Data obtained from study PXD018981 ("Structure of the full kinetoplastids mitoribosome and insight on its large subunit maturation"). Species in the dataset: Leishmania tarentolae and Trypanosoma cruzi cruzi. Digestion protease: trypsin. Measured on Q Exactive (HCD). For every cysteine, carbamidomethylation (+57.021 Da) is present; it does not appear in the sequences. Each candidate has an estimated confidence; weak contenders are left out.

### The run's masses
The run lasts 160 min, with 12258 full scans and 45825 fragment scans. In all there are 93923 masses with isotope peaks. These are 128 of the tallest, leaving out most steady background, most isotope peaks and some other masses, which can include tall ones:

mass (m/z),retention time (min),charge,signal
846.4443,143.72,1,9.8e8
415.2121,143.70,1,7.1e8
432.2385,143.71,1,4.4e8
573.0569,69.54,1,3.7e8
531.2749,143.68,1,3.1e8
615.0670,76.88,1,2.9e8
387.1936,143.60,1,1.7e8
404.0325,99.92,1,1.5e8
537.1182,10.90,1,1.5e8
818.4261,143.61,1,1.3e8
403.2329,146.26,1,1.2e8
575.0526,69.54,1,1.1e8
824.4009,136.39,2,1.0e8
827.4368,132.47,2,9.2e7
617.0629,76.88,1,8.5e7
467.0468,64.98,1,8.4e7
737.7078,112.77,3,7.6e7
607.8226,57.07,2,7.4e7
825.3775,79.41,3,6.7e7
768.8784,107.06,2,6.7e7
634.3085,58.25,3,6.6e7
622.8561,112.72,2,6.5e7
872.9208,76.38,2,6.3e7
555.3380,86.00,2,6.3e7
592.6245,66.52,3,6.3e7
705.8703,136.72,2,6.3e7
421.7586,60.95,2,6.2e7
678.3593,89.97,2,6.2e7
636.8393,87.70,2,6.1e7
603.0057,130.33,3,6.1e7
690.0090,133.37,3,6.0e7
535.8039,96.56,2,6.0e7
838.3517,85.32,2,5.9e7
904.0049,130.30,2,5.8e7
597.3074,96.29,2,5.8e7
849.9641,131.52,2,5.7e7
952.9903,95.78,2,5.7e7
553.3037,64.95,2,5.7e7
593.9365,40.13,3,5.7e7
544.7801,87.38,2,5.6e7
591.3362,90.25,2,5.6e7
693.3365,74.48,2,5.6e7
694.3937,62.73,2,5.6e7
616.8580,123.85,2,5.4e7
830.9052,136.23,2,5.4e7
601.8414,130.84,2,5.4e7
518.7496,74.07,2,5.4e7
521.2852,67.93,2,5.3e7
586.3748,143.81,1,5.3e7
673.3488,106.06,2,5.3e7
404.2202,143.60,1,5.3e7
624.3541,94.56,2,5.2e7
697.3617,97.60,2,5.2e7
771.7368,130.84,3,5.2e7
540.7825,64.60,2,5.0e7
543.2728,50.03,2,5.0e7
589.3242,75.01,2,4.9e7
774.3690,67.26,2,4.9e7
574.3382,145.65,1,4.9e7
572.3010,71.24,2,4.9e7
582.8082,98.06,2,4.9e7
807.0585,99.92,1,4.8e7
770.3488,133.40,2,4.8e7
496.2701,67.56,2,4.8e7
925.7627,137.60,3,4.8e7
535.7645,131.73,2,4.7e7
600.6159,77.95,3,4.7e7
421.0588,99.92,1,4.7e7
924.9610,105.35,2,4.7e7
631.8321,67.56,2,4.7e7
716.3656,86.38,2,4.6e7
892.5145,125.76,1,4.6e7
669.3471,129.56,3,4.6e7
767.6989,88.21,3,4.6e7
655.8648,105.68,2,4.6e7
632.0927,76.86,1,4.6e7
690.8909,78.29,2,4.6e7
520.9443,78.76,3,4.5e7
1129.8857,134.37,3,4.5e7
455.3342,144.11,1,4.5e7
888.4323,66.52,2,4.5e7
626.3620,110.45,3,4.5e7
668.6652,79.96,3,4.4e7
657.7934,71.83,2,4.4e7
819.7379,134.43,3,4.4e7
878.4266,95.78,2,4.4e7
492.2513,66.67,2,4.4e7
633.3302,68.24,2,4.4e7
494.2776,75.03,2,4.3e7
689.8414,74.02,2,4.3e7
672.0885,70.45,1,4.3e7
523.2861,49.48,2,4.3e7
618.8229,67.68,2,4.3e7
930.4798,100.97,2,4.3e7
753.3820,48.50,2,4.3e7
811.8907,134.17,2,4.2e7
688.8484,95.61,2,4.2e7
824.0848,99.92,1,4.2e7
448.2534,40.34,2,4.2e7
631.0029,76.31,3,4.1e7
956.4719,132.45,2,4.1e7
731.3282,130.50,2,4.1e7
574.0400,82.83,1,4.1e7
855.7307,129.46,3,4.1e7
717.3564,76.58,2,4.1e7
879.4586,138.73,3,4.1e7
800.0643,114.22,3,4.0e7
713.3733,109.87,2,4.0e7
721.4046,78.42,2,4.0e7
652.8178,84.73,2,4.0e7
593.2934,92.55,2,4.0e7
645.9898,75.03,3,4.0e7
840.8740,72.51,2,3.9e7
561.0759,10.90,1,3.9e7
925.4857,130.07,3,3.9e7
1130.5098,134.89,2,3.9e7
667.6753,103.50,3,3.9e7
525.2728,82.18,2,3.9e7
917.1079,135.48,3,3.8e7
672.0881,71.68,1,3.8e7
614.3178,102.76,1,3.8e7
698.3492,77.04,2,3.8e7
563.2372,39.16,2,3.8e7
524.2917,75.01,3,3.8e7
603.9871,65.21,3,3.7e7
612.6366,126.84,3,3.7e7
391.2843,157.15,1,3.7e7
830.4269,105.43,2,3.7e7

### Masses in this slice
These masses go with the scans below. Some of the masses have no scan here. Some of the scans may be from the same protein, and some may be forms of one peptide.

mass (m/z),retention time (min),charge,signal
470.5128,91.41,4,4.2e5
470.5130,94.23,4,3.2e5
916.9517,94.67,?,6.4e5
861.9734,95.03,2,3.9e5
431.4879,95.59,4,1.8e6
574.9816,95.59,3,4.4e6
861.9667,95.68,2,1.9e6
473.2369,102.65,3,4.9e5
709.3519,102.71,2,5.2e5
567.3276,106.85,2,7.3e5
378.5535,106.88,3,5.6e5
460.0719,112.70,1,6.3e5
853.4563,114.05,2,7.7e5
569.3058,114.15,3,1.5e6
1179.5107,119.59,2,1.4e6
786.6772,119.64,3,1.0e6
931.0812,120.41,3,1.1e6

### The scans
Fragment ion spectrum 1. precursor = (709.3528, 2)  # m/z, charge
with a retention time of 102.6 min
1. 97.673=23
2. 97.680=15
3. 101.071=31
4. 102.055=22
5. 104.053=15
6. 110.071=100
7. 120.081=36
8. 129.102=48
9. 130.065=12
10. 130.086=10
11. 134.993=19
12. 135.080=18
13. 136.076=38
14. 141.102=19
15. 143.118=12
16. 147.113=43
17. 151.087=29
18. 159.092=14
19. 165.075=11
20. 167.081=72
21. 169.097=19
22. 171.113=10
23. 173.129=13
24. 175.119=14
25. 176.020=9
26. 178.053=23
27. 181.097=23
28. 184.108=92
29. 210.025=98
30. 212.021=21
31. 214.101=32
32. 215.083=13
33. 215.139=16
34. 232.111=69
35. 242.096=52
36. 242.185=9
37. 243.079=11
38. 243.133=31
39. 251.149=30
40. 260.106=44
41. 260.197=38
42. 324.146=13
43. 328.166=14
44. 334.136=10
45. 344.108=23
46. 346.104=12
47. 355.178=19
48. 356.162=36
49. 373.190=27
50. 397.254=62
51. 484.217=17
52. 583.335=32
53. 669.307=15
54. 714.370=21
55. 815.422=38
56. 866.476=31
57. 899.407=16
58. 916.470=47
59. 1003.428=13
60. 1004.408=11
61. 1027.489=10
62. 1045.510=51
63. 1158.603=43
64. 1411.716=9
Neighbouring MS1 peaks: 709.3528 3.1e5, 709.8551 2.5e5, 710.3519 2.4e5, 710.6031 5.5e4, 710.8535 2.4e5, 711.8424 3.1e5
Proposed peptides:
#1 QMLETTMWHLK (99%)
Protein: DUF4460 domain-containing protein (LtaPh_2619800, A0A640KJ79)
Annotated peaks: {"101.071": "a1", "102.055": "imm E", "104.053": "imm M", "110.071": "imm H", "129.102": "y1-H2O", "130.086": "y1-NH3", "147.113": "y1", "159.092": "imm W", "215.139": "int. LE-CO", "232.111": "a2", "242.096": "b2-H2O", "242.185": "y2-H2O", "243.079": "b2-NH3", "243.133": "int. LE", "251.149": "int. HL", "260.106": "b2", "260.197": "y2", "324.146": "int. WH", "355.178": "b3-H2O", "356.162": "b3-NH3", "373.190": "b3", "397.254": "y3", "583.335": "y4", "714.370": "y5", "815.422": "y6", "916.470": "y7", "1003.428": "b8-H2O", "1045.510": "y8", "1158.603": "y9"}

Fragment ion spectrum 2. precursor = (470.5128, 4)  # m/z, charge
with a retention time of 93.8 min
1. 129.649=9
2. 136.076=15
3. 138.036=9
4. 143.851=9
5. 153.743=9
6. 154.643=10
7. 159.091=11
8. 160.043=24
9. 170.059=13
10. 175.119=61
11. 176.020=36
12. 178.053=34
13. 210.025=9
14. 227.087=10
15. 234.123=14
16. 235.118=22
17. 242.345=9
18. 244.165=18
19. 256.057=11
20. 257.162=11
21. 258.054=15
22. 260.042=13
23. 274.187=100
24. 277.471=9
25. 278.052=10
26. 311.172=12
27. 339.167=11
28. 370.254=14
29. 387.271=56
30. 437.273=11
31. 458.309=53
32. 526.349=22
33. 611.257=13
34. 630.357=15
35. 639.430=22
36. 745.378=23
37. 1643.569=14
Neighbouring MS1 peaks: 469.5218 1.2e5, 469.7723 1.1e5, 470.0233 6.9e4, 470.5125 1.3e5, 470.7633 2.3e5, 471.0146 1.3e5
Proposed peptides:
#1 RQLKLPHNFDGDALVR (99%)
Protein: DUF4460 domain-containing protein (LtaPh_2619800, A0A640KJ79)
Annotated peaks: {"175.119": "y1", "235.118": "int. PH", "257.162": "y2-NH3", "274.187": "y2", "370.254": "a3", "387.271": "y3", "437.273": "b7 2+", "458.309": "y4", "526.349": "b4", "611.257": "int. PHNFD", "630.357": "y6", "639.430": "b5", "745.378": "y7"}

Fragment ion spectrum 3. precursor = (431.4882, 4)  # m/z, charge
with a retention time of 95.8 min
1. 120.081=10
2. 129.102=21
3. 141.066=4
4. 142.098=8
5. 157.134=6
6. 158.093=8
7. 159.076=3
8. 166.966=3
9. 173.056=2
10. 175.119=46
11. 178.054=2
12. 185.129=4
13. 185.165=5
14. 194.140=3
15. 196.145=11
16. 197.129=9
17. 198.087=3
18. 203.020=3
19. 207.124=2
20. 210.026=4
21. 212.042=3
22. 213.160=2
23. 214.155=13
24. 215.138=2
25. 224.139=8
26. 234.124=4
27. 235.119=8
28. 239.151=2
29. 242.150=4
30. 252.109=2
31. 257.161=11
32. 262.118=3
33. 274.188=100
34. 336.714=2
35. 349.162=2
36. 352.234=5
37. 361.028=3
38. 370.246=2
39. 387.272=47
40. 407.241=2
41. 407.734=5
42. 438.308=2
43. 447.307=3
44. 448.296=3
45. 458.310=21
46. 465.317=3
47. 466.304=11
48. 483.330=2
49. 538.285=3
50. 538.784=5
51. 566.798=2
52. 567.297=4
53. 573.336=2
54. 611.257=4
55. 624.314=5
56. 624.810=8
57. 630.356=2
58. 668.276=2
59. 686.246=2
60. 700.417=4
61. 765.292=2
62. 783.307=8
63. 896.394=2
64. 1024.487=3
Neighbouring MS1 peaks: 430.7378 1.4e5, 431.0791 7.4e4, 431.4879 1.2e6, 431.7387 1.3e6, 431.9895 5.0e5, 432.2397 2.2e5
Relative to scan 2, this peptide measures about 156.10 Da lighter. Shared peaks include scan 2's y1, y2, y3, y4 and y6. Moved by the same mass: that scan's b4 to 370.246 (b3 here), b5 to 483.330 (b4 here).
Proposed peptides:
#1 QLKLPHNFDGDALVR (99%)
Protein: DUF4460 domain-containing protein (LtaPh_2619800, A0A640KJ79)
Annotated peaks: {"120.081": "imm F", "157.134": "int. AL-CO", "158.093": "y1-NH3", "173.056": "int. DG", "175.119": "y1", "185.129": "int. AL", "185.165": "int. LV-CO", "194.140": "y3 2+", "207.124": "int. PH-CO", "213.160": "int. LV", "214.155": "a2", "224.139": "b2-H2O", "234.124": "int. NF-CO", "235.119": "int. PH", "242.150": "b2", "252.109": "int. HN", "257.161": "y2-NH3", "262.118": "int. NF", "274.188": "y2", "349.162": "int. PHN", "352.234": "b3-H2O", "370.246": "b3", "387.272": "y3", "407.241": "b7-H2O 2+", "407.734": "b7-NH3 2+", "458.310": "y4", "465.317": "b4-H2O", "466.304": "b4-NH3", "483.330": "b4", "538.285": "b9-H2O 2+", "538.784": "b9-NH3 2+", "566.798": "b10-H2O 2+", "567.297": "b10-NH3 2+", "573.336": "y5", "611.257": "int. PHNFD", "624.314": "b11-H2O 2+", "624.810": "b11-NH3 2+", "630.356": "y6", "668.276": "int. PHNFDG", "700.417": "b6-NH3"}

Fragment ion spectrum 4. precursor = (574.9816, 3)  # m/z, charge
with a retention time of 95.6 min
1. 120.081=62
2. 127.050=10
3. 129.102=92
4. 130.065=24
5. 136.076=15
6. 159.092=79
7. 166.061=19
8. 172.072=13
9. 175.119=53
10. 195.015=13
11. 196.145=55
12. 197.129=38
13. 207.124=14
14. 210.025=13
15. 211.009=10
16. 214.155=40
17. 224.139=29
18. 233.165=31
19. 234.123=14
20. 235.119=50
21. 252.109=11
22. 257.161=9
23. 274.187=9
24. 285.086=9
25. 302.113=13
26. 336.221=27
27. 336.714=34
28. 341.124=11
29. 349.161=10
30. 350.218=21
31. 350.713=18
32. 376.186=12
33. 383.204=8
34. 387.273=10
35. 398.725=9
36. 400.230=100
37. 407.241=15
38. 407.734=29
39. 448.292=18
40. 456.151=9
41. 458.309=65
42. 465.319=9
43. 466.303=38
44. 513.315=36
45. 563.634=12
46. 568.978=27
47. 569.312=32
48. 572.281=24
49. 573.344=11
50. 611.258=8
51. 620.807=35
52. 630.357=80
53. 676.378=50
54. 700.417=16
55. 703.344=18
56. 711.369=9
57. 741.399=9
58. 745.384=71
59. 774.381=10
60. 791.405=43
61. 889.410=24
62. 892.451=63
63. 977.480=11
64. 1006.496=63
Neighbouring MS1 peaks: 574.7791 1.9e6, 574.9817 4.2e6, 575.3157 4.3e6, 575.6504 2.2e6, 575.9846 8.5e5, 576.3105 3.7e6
The same neutral mass as scan 3, at another charge and at about the same time. Recurring here: that scan's y1, y2, y3, y4 and y6.
Proposed peptides:
#1 QLKLPHNFDGDALVR (99%)
Protein: DUF4460 domain-containing protein (LtaPh_2619800, A0A640KJ79)
Annotated peaks: {"120.081": "imm F", "175.119": "y1", "207.124": "int. PH-CO", "214.155": "a2", "224.139": "b2-H2O", "233.165": "b4-H2O 2+", "235.119": "int. PH", "252.109": "int. HN", "257.161": "y2-NH3", "274.187": "y2", "349.161": "int. PHN", "350.218": "b6-H2O 2+", "350.713": "b6-NH3 2+", "387.273": "y3", "407.241": "b7-H2O 2+", "407.734": "b7-NH3 2+", "458.309": "y4", "465.319": "b4-H2O", "466.303": "b4-NH3", "568.978": "prec-H2O 3+", "569.312": "prec-H2O 3+ M+1", "572.281": "y10 2+", "611.258": "int. PHNFD", "620.807": "y11 2+", "630.357": "y6", "700.417": "b6-NH3", "741.399": "y13 2+", "745.384": "y7", "892.451": "y8", "1006.496": "y9"}

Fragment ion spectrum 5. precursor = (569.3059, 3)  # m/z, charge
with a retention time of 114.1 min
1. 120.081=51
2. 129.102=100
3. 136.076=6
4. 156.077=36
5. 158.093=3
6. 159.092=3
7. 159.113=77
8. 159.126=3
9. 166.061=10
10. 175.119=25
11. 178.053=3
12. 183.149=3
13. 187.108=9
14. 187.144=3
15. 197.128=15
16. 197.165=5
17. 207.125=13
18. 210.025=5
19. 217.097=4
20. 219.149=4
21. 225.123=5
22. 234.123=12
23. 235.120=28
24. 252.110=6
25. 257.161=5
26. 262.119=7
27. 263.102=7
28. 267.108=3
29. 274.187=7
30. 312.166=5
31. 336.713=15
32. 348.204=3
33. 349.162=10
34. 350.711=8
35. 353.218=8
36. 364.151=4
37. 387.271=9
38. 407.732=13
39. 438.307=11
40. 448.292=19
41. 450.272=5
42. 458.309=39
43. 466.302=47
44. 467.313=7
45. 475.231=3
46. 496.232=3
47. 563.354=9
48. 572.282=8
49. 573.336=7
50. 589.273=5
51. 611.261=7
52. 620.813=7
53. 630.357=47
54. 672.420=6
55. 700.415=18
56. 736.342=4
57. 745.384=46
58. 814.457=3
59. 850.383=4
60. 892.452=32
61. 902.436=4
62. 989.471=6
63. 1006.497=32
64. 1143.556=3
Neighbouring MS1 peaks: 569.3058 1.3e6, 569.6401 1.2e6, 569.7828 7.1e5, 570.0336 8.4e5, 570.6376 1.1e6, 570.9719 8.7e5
Against scan 4, the neutral mass is about 17.03 Da lighter. The peaks in common include scan 4's y3, y4, y6, y7, y8, y9, y10 2+ and y11 2+.
Proposed peptides:
#1 [Gln->pyro-Glu]-QLKLPHNFDGDALVR (99%)
Protein: DUF4460 domain-containing protein (LtaPh_2619800, A0A640KJ79)
Annotated peaks: {"120.081": "imm F", "158.093": "y1-NH3", "175.119": "y1", "197.128": "a2", "207.125": "int. PH-CO", "225.123": "b2", "234.123": "int. NF-CO", "235.120": "int. PH", "252.110": "int. HN", "257.161": "y2-NH3", "262.119": "int. NF", "263.102": "int. FD", "274.187": "y2", "348.204": "int. LPH", "349.162": "int. PHN", "350.711": "b6 2+", "353.218": "b3", "387.271": "y3", "407.732": "b7 2+", "438.307": "a4", "448.292": "b4-H2O", "458.309": "y4", "466.302": "b4", "496.232": "int. PHNF", "563.354": "b5", "572.282": "y10 2+", "573.336": "y5", "611.261": "int. PHNFD", "620.813": "y11 2+", "630.357": "y6", "672.420": "a6", "700.415": "b6", "745.384": "y7", "814.457": "b7", "892.452": "y8", "989.471": "y9-NH3", "1006.497": "y9", "1143.556": "y10"}
Likely co-fragmented peptide: SVFDTLHEKQLQNFNYGVH [z=4] - y1 156.077, b2 187.108, y3 312.166, y4 475.231, y5 589.273, y6 736.342, y7 850.383

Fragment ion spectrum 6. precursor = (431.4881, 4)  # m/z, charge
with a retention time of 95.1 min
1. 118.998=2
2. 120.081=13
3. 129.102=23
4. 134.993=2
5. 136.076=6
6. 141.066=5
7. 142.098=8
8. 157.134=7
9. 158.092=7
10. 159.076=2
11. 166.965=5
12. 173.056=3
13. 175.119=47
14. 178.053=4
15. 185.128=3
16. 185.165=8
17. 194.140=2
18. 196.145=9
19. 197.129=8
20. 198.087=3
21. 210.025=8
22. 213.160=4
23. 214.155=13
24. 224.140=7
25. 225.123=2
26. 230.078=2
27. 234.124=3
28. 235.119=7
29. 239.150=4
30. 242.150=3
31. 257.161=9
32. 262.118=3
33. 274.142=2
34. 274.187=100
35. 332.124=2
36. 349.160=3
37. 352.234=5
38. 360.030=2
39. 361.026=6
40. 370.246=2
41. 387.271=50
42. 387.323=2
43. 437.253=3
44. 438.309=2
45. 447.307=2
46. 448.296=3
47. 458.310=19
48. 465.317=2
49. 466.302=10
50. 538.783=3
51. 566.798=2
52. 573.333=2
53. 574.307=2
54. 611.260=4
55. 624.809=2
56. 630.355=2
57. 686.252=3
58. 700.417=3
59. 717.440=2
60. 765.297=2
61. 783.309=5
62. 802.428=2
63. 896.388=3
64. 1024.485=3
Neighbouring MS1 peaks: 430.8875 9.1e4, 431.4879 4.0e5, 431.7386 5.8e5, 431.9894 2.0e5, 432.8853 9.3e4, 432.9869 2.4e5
The same neutral mass as scan 4, at another charge and at about the same time. The peaks in common include that scan's y1, y2, y3, y4 and y6.
Proposed peptides:
#1 QLKLPHNFDGDALVR (99%)
Protein: DUF4460 domain-containing protein (LtaPh_2619800, A0A640KJ79)
Annotated peaks: {"120.081": "imm F", "157.134": "int. AL-CO", "158.092": "y1-NH3", "173.056": "int. DG", "175.119": "y1", "185.128": "int. AL", "185.165": "int. LV-CO", "194.140": "y3 2+", "213.160": "int. LV", "214.155": "a2", "224.140": "b2-H2O", "225.123": "b2-NH3", "234.124": "int. NF-CO", "235.119": "int. PH", "242.150": "b2", "257.161": "y2-NH3", "262.118": "int. NF", "274.187": "y2", "349.160": "int. PHN", "352.234": "b3-H2O", "370.246": "b3", "387.271": "y3", "458.310": "y4", "465.317": "b4-H2O", "466.302": "b4-NH3", "538.783": "b9-NH3 2+", "566.798": "b10-H2O 2+", "573.333": "y5", "611.260": "int. PHNFD", "624.809": "b11-NH3 2+", "630.355": "y6", "700.417": "b6-NH3", "717.440": "b6"}

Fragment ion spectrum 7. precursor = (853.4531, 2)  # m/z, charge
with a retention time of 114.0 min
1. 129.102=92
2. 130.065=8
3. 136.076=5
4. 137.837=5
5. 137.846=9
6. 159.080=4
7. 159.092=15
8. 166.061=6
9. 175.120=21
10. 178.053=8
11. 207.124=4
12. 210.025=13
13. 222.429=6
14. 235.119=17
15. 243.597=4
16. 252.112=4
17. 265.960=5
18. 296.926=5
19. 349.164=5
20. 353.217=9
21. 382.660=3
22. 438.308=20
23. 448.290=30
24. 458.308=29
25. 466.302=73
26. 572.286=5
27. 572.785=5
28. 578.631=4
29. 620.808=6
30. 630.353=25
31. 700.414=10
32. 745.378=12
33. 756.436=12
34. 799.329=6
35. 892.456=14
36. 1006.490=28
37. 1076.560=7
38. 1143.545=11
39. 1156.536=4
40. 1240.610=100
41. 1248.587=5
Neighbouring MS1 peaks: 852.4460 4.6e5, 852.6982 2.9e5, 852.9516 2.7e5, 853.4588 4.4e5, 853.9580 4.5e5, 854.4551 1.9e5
The same neutral mass as scan 5, in a different charge state and at about the same time. The peaks in common include scan 5's y4, y6, y7, y8, y9, y10, y10 2+ and y11 2+.
Proposed peptides:
#1 [Gln->pyro-Glu]-QLKLPHNFDGDALVR (99%)
Protein: DUF4460 domain-containing protein (LtaPh_2619800, A0A640KJ79)
Annotated peaks: {"175.120": "y1", "207.124": "int. PH-CO", "235.119": "int. PH", "349.164": "int. PHN", "353.217": "b3", "438.308": "a4", "448.290": "b4-H2O", "458.308": "y4", "466.302": "b4", "572.286": "y10 2+", "572.785": "y10 2+ M+1", "620.808": "y11 2+", "630.353": "y6", "700.414": "b6", "745.378": "y7", "892.456": "y8", "1006.490": "y9", "1076.560": "b9", "1143.545": "y10", "1240.610": "y11", "1248.587": "b11"}

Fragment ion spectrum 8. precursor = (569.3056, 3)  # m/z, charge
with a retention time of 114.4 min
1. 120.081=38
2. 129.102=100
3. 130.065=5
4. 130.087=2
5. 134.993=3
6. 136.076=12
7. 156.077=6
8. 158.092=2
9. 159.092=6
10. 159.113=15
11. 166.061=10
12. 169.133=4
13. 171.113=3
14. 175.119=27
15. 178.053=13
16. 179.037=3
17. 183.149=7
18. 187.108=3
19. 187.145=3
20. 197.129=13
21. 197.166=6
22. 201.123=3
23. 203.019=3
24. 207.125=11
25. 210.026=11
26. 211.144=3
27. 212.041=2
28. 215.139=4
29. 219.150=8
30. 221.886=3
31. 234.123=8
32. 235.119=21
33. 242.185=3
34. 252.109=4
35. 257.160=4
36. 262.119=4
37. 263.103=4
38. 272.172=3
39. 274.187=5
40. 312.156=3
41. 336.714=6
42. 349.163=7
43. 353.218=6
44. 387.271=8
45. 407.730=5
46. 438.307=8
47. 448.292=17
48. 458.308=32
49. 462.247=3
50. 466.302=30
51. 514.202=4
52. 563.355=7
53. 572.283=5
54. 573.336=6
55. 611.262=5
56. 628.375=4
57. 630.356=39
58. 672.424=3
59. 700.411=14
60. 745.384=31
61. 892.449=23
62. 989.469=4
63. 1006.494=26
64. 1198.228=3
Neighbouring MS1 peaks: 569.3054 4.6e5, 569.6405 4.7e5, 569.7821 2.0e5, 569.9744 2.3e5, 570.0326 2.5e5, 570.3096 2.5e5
The same precursor as scan 5 and at about the same time. Recurring here: that scan's y3, y4, y5, y6, y7, y8, y9 and y10 2+.
Proposed peptides:
#1 [Gln->pyro-Glu]-QLKLPHNFDGDALVR (99%)
Protein: DUF4460 domain-containing protein (LtaPh_2619800, A0A640KJ79)
Annotated peaks: {"120.081": "imm F", "158.092": "y1-NH3", "175.119": "y1", "183.149": "int. LP-CO", "197.129": "a2", "207.125": "int. PH-CO", "211.144": "int. LP", "234.123": "int. NF-CO", "235.119": "int. PH", "242.185": "int. LK", "252.109": "int. HN", "257.160": "y2-NH3", "262.119": "int. NF", "263.103": "int. FD", "274.187": "y2", "349.163": "int. PHN", "353.218": "b3", "387.271": "y3", "407.730": "b7 2+", "438.307": "a4", "448.292": "b4-H2O", "458.308": "y4", "462.247": "int. LPHN", "466.302": "b4", "514.202": "int. HNFD", "563.355": "b5", "572.283": "y10 2+", "573.336": "y5", "630.356": "y6", "672.424": "a6", "700.411": "b6", "745.384": "y7", "892.449": "y8", "989.469": "y9-NH3", "1006.494": "y9"}

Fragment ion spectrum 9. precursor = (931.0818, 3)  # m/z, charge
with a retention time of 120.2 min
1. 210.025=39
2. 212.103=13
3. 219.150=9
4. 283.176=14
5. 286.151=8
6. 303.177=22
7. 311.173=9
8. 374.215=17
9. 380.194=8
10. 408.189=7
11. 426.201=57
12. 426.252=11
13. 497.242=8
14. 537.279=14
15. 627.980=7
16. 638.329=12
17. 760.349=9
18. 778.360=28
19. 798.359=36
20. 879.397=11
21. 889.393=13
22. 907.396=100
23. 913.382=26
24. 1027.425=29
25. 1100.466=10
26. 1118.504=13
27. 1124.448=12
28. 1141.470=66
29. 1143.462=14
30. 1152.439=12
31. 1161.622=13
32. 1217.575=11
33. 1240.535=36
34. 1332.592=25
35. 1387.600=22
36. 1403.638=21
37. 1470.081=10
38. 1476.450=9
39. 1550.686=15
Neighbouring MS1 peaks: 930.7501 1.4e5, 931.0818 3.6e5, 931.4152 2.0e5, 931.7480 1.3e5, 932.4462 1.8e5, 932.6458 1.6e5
Proposed peptides:
#1 EFRDMVEPGGVDAFVNNDCTYAQR as its M+1 isotope (99%)
Protein: DUF4460 domain-containing protein (LtaPh_2619800, A0A640KJ79)
Annotated peaks: {"212.103": "int. PGG", "286.151": "y2-NH3", "303.177": "y2", "311.173": "int. PGGV", "374.215": "y3", "426.201": "int. PGGVD", "537.279": "y4", "638.329": "y5", "760.349": "b6-H2O", "778.360": "b6", "798.359": "y6", "889.393": "b7-H2O", "907.396": "b7", "913.382": "y7", "1027.425": "y8", "1100.466": "b10-H2O", "1118.504": "b10", "1124.448": "y9-NH3", "1141.470": "y9", "1217.575": "b11", "1240.535": "y10", "1332.592": "b12", "1387.600": "y11", "1403.638": "b13", "1550.686": "b14"}

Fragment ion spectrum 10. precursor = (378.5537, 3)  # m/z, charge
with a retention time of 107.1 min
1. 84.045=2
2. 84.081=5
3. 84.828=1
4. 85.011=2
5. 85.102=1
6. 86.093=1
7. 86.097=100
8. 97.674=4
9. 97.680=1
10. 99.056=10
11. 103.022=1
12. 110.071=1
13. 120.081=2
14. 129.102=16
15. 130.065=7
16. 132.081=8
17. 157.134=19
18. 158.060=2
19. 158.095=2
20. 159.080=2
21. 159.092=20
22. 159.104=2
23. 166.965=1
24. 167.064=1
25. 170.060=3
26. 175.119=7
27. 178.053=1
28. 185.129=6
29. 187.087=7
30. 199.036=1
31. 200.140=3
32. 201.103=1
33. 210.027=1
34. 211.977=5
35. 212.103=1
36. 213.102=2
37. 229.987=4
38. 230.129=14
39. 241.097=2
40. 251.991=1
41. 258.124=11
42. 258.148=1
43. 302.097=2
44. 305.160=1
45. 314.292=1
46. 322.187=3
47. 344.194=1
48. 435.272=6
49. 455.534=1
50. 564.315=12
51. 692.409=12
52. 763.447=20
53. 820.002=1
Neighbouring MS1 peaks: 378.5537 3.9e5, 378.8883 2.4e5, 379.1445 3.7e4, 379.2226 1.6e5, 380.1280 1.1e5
Proposed peptides:
#1 LAWAKELFR (99%)
Protein: DUF4460 domain-containing protein (LtaPh_2619800, A0A640KJ79)
Annotated peaks: {"84.045": "imm E-H2O", "84.081": "imm K-NH3", "86.097": "imm L/I", "120.081": "imm F", "157.134": "a2", "159.092": "imm W", "175.119": "y1", "185.129": "b2", "200.140": "int. AK", "230.129": "int. AW-CO", "258.124": "int. AW", "305.160": "y2-NH3", "322.187": "y2", "435.272": "y3", "564.315": "y4", "692.409": "y5", "763.447": "y6"}

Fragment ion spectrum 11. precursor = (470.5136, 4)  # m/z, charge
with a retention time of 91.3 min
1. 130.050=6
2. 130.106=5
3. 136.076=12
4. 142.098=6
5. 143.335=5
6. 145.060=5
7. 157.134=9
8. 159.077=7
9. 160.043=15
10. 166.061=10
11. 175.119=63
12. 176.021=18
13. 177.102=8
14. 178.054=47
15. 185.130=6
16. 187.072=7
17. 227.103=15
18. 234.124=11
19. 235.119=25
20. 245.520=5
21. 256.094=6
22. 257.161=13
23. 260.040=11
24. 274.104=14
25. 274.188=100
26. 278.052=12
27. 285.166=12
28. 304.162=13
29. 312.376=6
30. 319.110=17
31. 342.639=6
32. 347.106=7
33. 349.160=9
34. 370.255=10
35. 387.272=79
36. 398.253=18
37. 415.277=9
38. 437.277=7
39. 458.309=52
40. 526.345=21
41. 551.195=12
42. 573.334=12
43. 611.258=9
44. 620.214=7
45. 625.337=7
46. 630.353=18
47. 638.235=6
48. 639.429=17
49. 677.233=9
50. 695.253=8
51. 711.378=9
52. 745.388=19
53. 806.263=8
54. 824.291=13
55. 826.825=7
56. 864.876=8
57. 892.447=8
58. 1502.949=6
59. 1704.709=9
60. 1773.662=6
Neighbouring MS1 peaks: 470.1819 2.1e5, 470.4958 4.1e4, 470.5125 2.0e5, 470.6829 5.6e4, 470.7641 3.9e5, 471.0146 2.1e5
The same precursor as scan 2, but 2 min earlier. Shared peaks include that scan's b5, b7 2+, y1, y2, y3, y4, y6 and y7.
Proposed peptides:
#1 RQLKLPHNFDGDALVR (99%)
Protein: DUF4460 domain-containing protein (LtaPh_2619800, A0A640KJ79)
Annotated peaks: {"157.134": "int. AL-CO", "159.077": "int. DA-CO", "175.119": "y1", "185.130": "int. AL", "187.072": "int. DA", "235.119": "int. PH", "257.161": "y2-NH3", "274.188": "y2", "285.166": "b2", "349.160": "int. PHN", "370.255": "a3", "387.272": "y3", "398.253": "b3", "437.277": "b7 2+", "458.309": "y4", "526.345": "b4", "573.334": "y5", "611.258": "int. PHNFD", "625.337": "b10 2+", "630.353": "y6", "639.429": "b5", "711.378": "b12 2+", "745.388": "y7", "892.447": "y8"}

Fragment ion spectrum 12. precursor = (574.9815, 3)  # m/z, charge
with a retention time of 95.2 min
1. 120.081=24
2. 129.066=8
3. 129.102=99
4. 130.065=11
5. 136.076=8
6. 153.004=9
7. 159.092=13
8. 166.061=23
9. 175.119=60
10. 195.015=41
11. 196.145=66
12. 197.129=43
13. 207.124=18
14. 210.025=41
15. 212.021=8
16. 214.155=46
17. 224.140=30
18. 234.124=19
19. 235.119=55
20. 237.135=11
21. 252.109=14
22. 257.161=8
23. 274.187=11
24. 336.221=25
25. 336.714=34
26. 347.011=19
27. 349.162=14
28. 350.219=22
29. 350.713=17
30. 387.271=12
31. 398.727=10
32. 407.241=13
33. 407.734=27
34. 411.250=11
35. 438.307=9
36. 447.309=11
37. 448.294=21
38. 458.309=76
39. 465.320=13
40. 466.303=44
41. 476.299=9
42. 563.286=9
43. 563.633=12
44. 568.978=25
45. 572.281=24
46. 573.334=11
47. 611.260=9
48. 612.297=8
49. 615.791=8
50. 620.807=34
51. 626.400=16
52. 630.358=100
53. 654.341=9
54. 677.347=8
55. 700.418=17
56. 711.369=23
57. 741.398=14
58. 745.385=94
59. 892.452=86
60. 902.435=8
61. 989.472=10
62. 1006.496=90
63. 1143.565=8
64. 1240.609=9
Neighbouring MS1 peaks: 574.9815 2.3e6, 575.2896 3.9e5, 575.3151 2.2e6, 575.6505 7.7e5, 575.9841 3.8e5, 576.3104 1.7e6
The same precursor as scan 4 and at about the same time. The peaks in common include scan 4's y4, y6, y7, y8, y9, y10 2+, y11 2+ and y13 2+.
Proposed peptides:
#1 QLKLPHNFDGDALVR (99%)
Protein: DUF4460 domain-containing protein (LtaPh_2619800, A0A640KJ79)
Annotated peaks: {"120.081": "imm F", "175.119": "y1", "207.124": "int. PH-CO", "214.155": "a2", "224.140": "b2-H2O", "235.119": "int. PH", "252.109": "int. HN", "257.161": "y2-NH3", "274.187": "y2", "349.162": "int. PHN", "350.219": "b6-H2O 2+", "350.713": "b6-NH3 2+", "387.271": "y3", "407.241": "b7-H2O 2+", "407.734": "b7-NH3 2+", "458.309": "y4", "465.320": "b4-H2O", "466.303": "b4-NH3", "476.299": "int. KLPH", "568.978": "prec-H2O 3+", "572.281": "y10 2+", "573.334": "y5", "611.260": "int. PHNFD", "612.297": "y11-NH3 2+", "620.807": "y11 2+", "630.358": "y6", "677.347": "y12 2+", "700.418": "b6-NH3", "741.398": "y13 2+", "745.385": "y7", "892.452": "y8", "989.472": "y9-NH3", "1006.496": "y9", "1143.565": "y10", "1240.609": "y11"}

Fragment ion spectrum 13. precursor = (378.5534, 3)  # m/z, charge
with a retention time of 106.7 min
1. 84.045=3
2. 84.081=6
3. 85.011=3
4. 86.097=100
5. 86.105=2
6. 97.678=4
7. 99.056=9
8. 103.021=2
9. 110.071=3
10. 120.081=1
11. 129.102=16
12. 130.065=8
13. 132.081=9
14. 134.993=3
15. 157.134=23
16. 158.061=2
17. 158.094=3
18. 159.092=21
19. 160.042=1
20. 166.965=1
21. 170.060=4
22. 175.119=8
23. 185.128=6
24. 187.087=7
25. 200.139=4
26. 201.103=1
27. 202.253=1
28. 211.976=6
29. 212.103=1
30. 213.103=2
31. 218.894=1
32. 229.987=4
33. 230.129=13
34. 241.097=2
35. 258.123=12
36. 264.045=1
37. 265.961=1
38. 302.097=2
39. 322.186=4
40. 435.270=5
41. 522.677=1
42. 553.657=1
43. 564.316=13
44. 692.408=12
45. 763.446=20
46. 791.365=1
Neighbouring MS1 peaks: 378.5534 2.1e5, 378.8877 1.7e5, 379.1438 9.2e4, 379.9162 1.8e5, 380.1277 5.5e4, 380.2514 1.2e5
The same precursor as scan 10 and at about the same time. Shared peaks include scan 10's b2, y1, y2, y3, y4, y5 and y6.
Proposed peptides:
#1 LAWAKELFR (99%)
Protein: DUF4460 domain-containing protein (LtaPh_2619800, A0A640KJ79)
Annotated peaks: {"84.045": "imm E-H2O", "84.081": "imm K-NH3", "86.097": "imm L/I", "120.081": "imm F", "157.134": "a2", "158.094": "y1-NH3", "159.092": "imm W", "175.119": "y1", "185.128": "b2", "200.139": "int. AK", "230.129": "int. AW-CO", "258.123": "int. AW", "322.186": "y2", "435.270": "y3", "564.316": "y4", "692.408": "y5", "763.446": "y6"}

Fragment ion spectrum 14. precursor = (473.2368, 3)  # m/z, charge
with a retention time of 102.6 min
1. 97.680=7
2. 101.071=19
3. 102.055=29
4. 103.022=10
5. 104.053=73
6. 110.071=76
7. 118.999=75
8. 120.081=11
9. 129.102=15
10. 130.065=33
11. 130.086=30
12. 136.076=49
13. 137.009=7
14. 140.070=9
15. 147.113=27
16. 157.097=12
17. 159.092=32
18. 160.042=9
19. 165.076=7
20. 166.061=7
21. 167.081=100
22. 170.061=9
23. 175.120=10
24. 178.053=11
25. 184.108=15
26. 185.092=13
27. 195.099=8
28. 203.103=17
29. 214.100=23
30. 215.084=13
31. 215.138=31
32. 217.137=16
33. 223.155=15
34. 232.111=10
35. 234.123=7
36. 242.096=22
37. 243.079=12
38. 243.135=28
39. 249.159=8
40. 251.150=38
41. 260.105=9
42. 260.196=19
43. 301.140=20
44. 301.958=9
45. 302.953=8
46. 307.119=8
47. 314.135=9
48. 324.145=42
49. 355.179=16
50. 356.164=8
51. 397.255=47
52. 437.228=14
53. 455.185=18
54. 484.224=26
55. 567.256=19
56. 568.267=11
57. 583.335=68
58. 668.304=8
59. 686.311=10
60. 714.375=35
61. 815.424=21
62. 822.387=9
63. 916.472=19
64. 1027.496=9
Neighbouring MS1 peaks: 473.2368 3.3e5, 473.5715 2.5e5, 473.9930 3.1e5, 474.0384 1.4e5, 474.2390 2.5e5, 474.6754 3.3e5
Same neutral mass as scan 1, in a different charge state and at about the same time. The peaks in common include scan 1's b2, y1, y2, y3, y4, y5, y6 and y7.
Proposed peptides:
#1 QMLETTMWHLK (99%)
Protein: DUF4460 domain-containing protein (LtaPh_2619800, A0A640KJ79)
Annotated peaks: {"101.071": "a1", "102.055": "imm E", "104.053": "imm M", "110.071": "imm H", "129.102": "y1-H2O", "130.086": "y1-NH3", "147.113": "y1", "159.092": "imm W", "185.092": "int. TT-H2O", "203.103": "int. TT", "215.138": "int. LE-CO", "223.155": "int. HL-CO", "232.111": "a2", "242.096": "b2-H2O", "243.079": "b2-NH3", "243.135": "int. LE", "251.150": "int. HL", "260.105": "b2", "260.196": "y2", "324.145": "int. WH", "355.179": "b3-H2O", "356.164": "b3-NH3", "397.255": "y3", "437.228": "int. WHL", "455.185": "int. MWH", "484.224": "b4-H2O", "568.267": "int. MWHL", "583.335": "y4", "686.311": "b6-H2O", "714.375": "y5", "815.424": "y6", "916.472": "y7", "1027.496": "y8-H2O"}

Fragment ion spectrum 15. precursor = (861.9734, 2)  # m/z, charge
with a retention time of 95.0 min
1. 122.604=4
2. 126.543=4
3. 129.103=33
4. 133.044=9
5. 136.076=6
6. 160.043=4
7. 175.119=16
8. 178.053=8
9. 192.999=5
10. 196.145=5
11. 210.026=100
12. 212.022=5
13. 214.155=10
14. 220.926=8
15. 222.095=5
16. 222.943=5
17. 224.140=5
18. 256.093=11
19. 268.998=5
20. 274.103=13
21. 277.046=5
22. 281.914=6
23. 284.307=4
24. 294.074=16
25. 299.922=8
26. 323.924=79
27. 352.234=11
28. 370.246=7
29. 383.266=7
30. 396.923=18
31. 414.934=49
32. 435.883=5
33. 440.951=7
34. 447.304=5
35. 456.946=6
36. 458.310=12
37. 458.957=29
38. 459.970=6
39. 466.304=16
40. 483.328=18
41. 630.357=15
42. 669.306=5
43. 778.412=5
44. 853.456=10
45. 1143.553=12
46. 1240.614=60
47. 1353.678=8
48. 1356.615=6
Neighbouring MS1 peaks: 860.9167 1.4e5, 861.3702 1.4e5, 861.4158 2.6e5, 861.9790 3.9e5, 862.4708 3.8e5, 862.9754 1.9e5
The same neutral mass as scan 3, at another charge. The peaks in common include that scan's b3, b4, y1, y4 and y6.
Proposed peptides:
#1 QLKLPHNFDGDALVR (90%)
Protein: DUF4460 domain-containing protein (LtaPh_2619800, A0A640KJ79)
Annotated peaks: {"175.119": "y1", "214.155": "a2", "224.140": "b2-H2O", "352.234": "b3-H2O", "370.246": "b3", "458.310": "y4", "466.304": "b4-NH3", "483.328": "b4", "630.357": "y6", "853.456": "prec-NH3 2+", "1143.553": "y10", "1240.614": "y11", "1353.678": "y12"}

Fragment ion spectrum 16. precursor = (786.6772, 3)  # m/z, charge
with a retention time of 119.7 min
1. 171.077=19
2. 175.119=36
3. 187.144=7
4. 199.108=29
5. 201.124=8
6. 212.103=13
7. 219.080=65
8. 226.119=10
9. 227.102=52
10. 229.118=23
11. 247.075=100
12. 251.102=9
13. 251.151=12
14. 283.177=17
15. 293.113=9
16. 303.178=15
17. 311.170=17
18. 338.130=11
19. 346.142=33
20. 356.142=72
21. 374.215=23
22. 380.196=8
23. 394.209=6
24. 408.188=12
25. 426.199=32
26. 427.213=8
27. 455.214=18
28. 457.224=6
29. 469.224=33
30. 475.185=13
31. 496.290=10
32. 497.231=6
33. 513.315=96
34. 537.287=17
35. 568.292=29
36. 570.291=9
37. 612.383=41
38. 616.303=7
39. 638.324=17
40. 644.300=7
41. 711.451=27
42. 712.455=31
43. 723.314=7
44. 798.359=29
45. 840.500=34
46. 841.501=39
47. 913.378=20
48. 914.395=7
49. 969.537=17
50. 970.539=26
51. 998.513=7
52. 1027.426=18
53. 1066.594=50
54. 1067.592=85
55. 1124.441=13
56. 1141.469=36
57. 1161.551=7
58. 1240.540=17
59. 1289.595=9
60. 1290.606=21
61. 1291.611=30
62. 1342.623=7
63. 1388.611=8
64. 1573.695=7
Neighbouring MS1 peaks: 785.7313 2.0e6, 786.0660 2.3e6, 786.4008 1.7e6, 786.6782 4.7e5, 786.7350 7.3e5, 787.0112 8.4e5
Proposed peptides:
#1 DMVEPGGVDAFVNNDCTYAQR (99%)
Protein: DUF4460 domain-containing protein (LtaPh_2619800, A0A640KJ79)
Annotated peaks: {"175.119": "y1", "212.103": "int. PGG", "219.080": "a2", "247.075": "b2", "303.178": "y2", "311.170": "int. PGGV", "346.142": "b3", "374.215": "y3", "426.199": "int. PGGVD", "475.185": "b4", "638.324": "y5", "798.359": "y6", "913.378": "y7", "1027.426": "y8", "1124.441": "y9-NH3", "1141.469": "y9", "1240.540": "y10"}
Likely co-fragmented peptide: MSHLVKWDYEPEEVVPQLR [z=3] - b3 356.142, b4 469.224, y4 513.315, b5 568.292, y5 612.383, y6 711.451, y7 840.500, y8 969.537, y9 1066.594, b10 1289.595

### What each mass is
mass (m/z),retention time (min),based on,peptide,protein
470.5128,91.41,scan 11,RQLKLPHNFDGDALVR,DUF4460 domain-containing protein (A0A640KJ79)
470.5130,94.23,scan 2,RQLKLPHNFDGDALVR,DUF4460 domain-containing protein (A0A640KJ79)
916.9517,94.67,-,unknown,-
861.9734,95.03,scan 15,QLKLPHNFDGDALVR,DUF4460 domain-containing protein (A0A640KJ79)
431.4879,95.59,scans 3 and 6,QLKLPHNFDGDALVR,DUF4460 domain-containing protein (A0A640KJ79)
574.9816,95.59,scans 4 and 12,QLKLPHNFDGDALVR,DUF4460 domain-containing protein (A0A640KJ79)
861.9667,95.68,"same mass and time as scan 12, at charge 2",QLKLPHNFDGDALVR,DUF4460 domain-containing protein (A0A640KJ79)
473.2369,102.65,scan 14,QMLETTMWHLK,DUF4460 domain-containing protein (A0A640KJ79)
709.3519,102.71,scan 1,QMLETTMWHLK,DUF4460 domain-containing protein (A0A640KJ79)
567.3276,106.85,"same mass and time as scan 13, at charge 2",LAWAKELFR,DUF4460 domain-containing protein (A0A640KJ79)
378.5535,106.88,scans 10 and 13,LAWAKELFR,DUF4460 domain-containing protein (A0A640KJ79)
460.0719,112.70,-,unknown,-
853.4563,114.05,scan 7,[Gln->pyro-Glu]-QLKLPHNFDGDALVR,DUF4460 domain-containing protein (A0A640KJ79)
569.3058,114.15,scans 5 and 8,[Gln->pyro-Glu]-QLKLPHNFDGDALVR,DUF4460 domain-containing protein (A0A640KJ79)
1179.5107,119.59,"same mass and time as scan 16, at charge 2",DMVEPGGVDAFVNNDCTYAQR,DUF4460 domain-containing protein (A0A640KJ79)
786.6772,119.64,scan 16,DMVEPGGVDAFVNNDCTYAQR,DUF4460 domain-containing protein (A0A640KJ79)
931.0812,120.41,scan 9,EFRDMVEPGGVDAFVNNDCTYAQR as its M+1 isotope,DUF4460 domain-containing protein (A0A640KJ79)

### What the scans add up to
- Scans 1, 2, 3, 4, 5, 6, 7, 8, 9, 10, 11, 12, 13, 14, 15 and 16: 6 peptides of DUF4460 domain-containing protein (LtaPh_2619800, A0A640KJ79). These scans cover residues 442-485 and 513-528 of its 739 residues.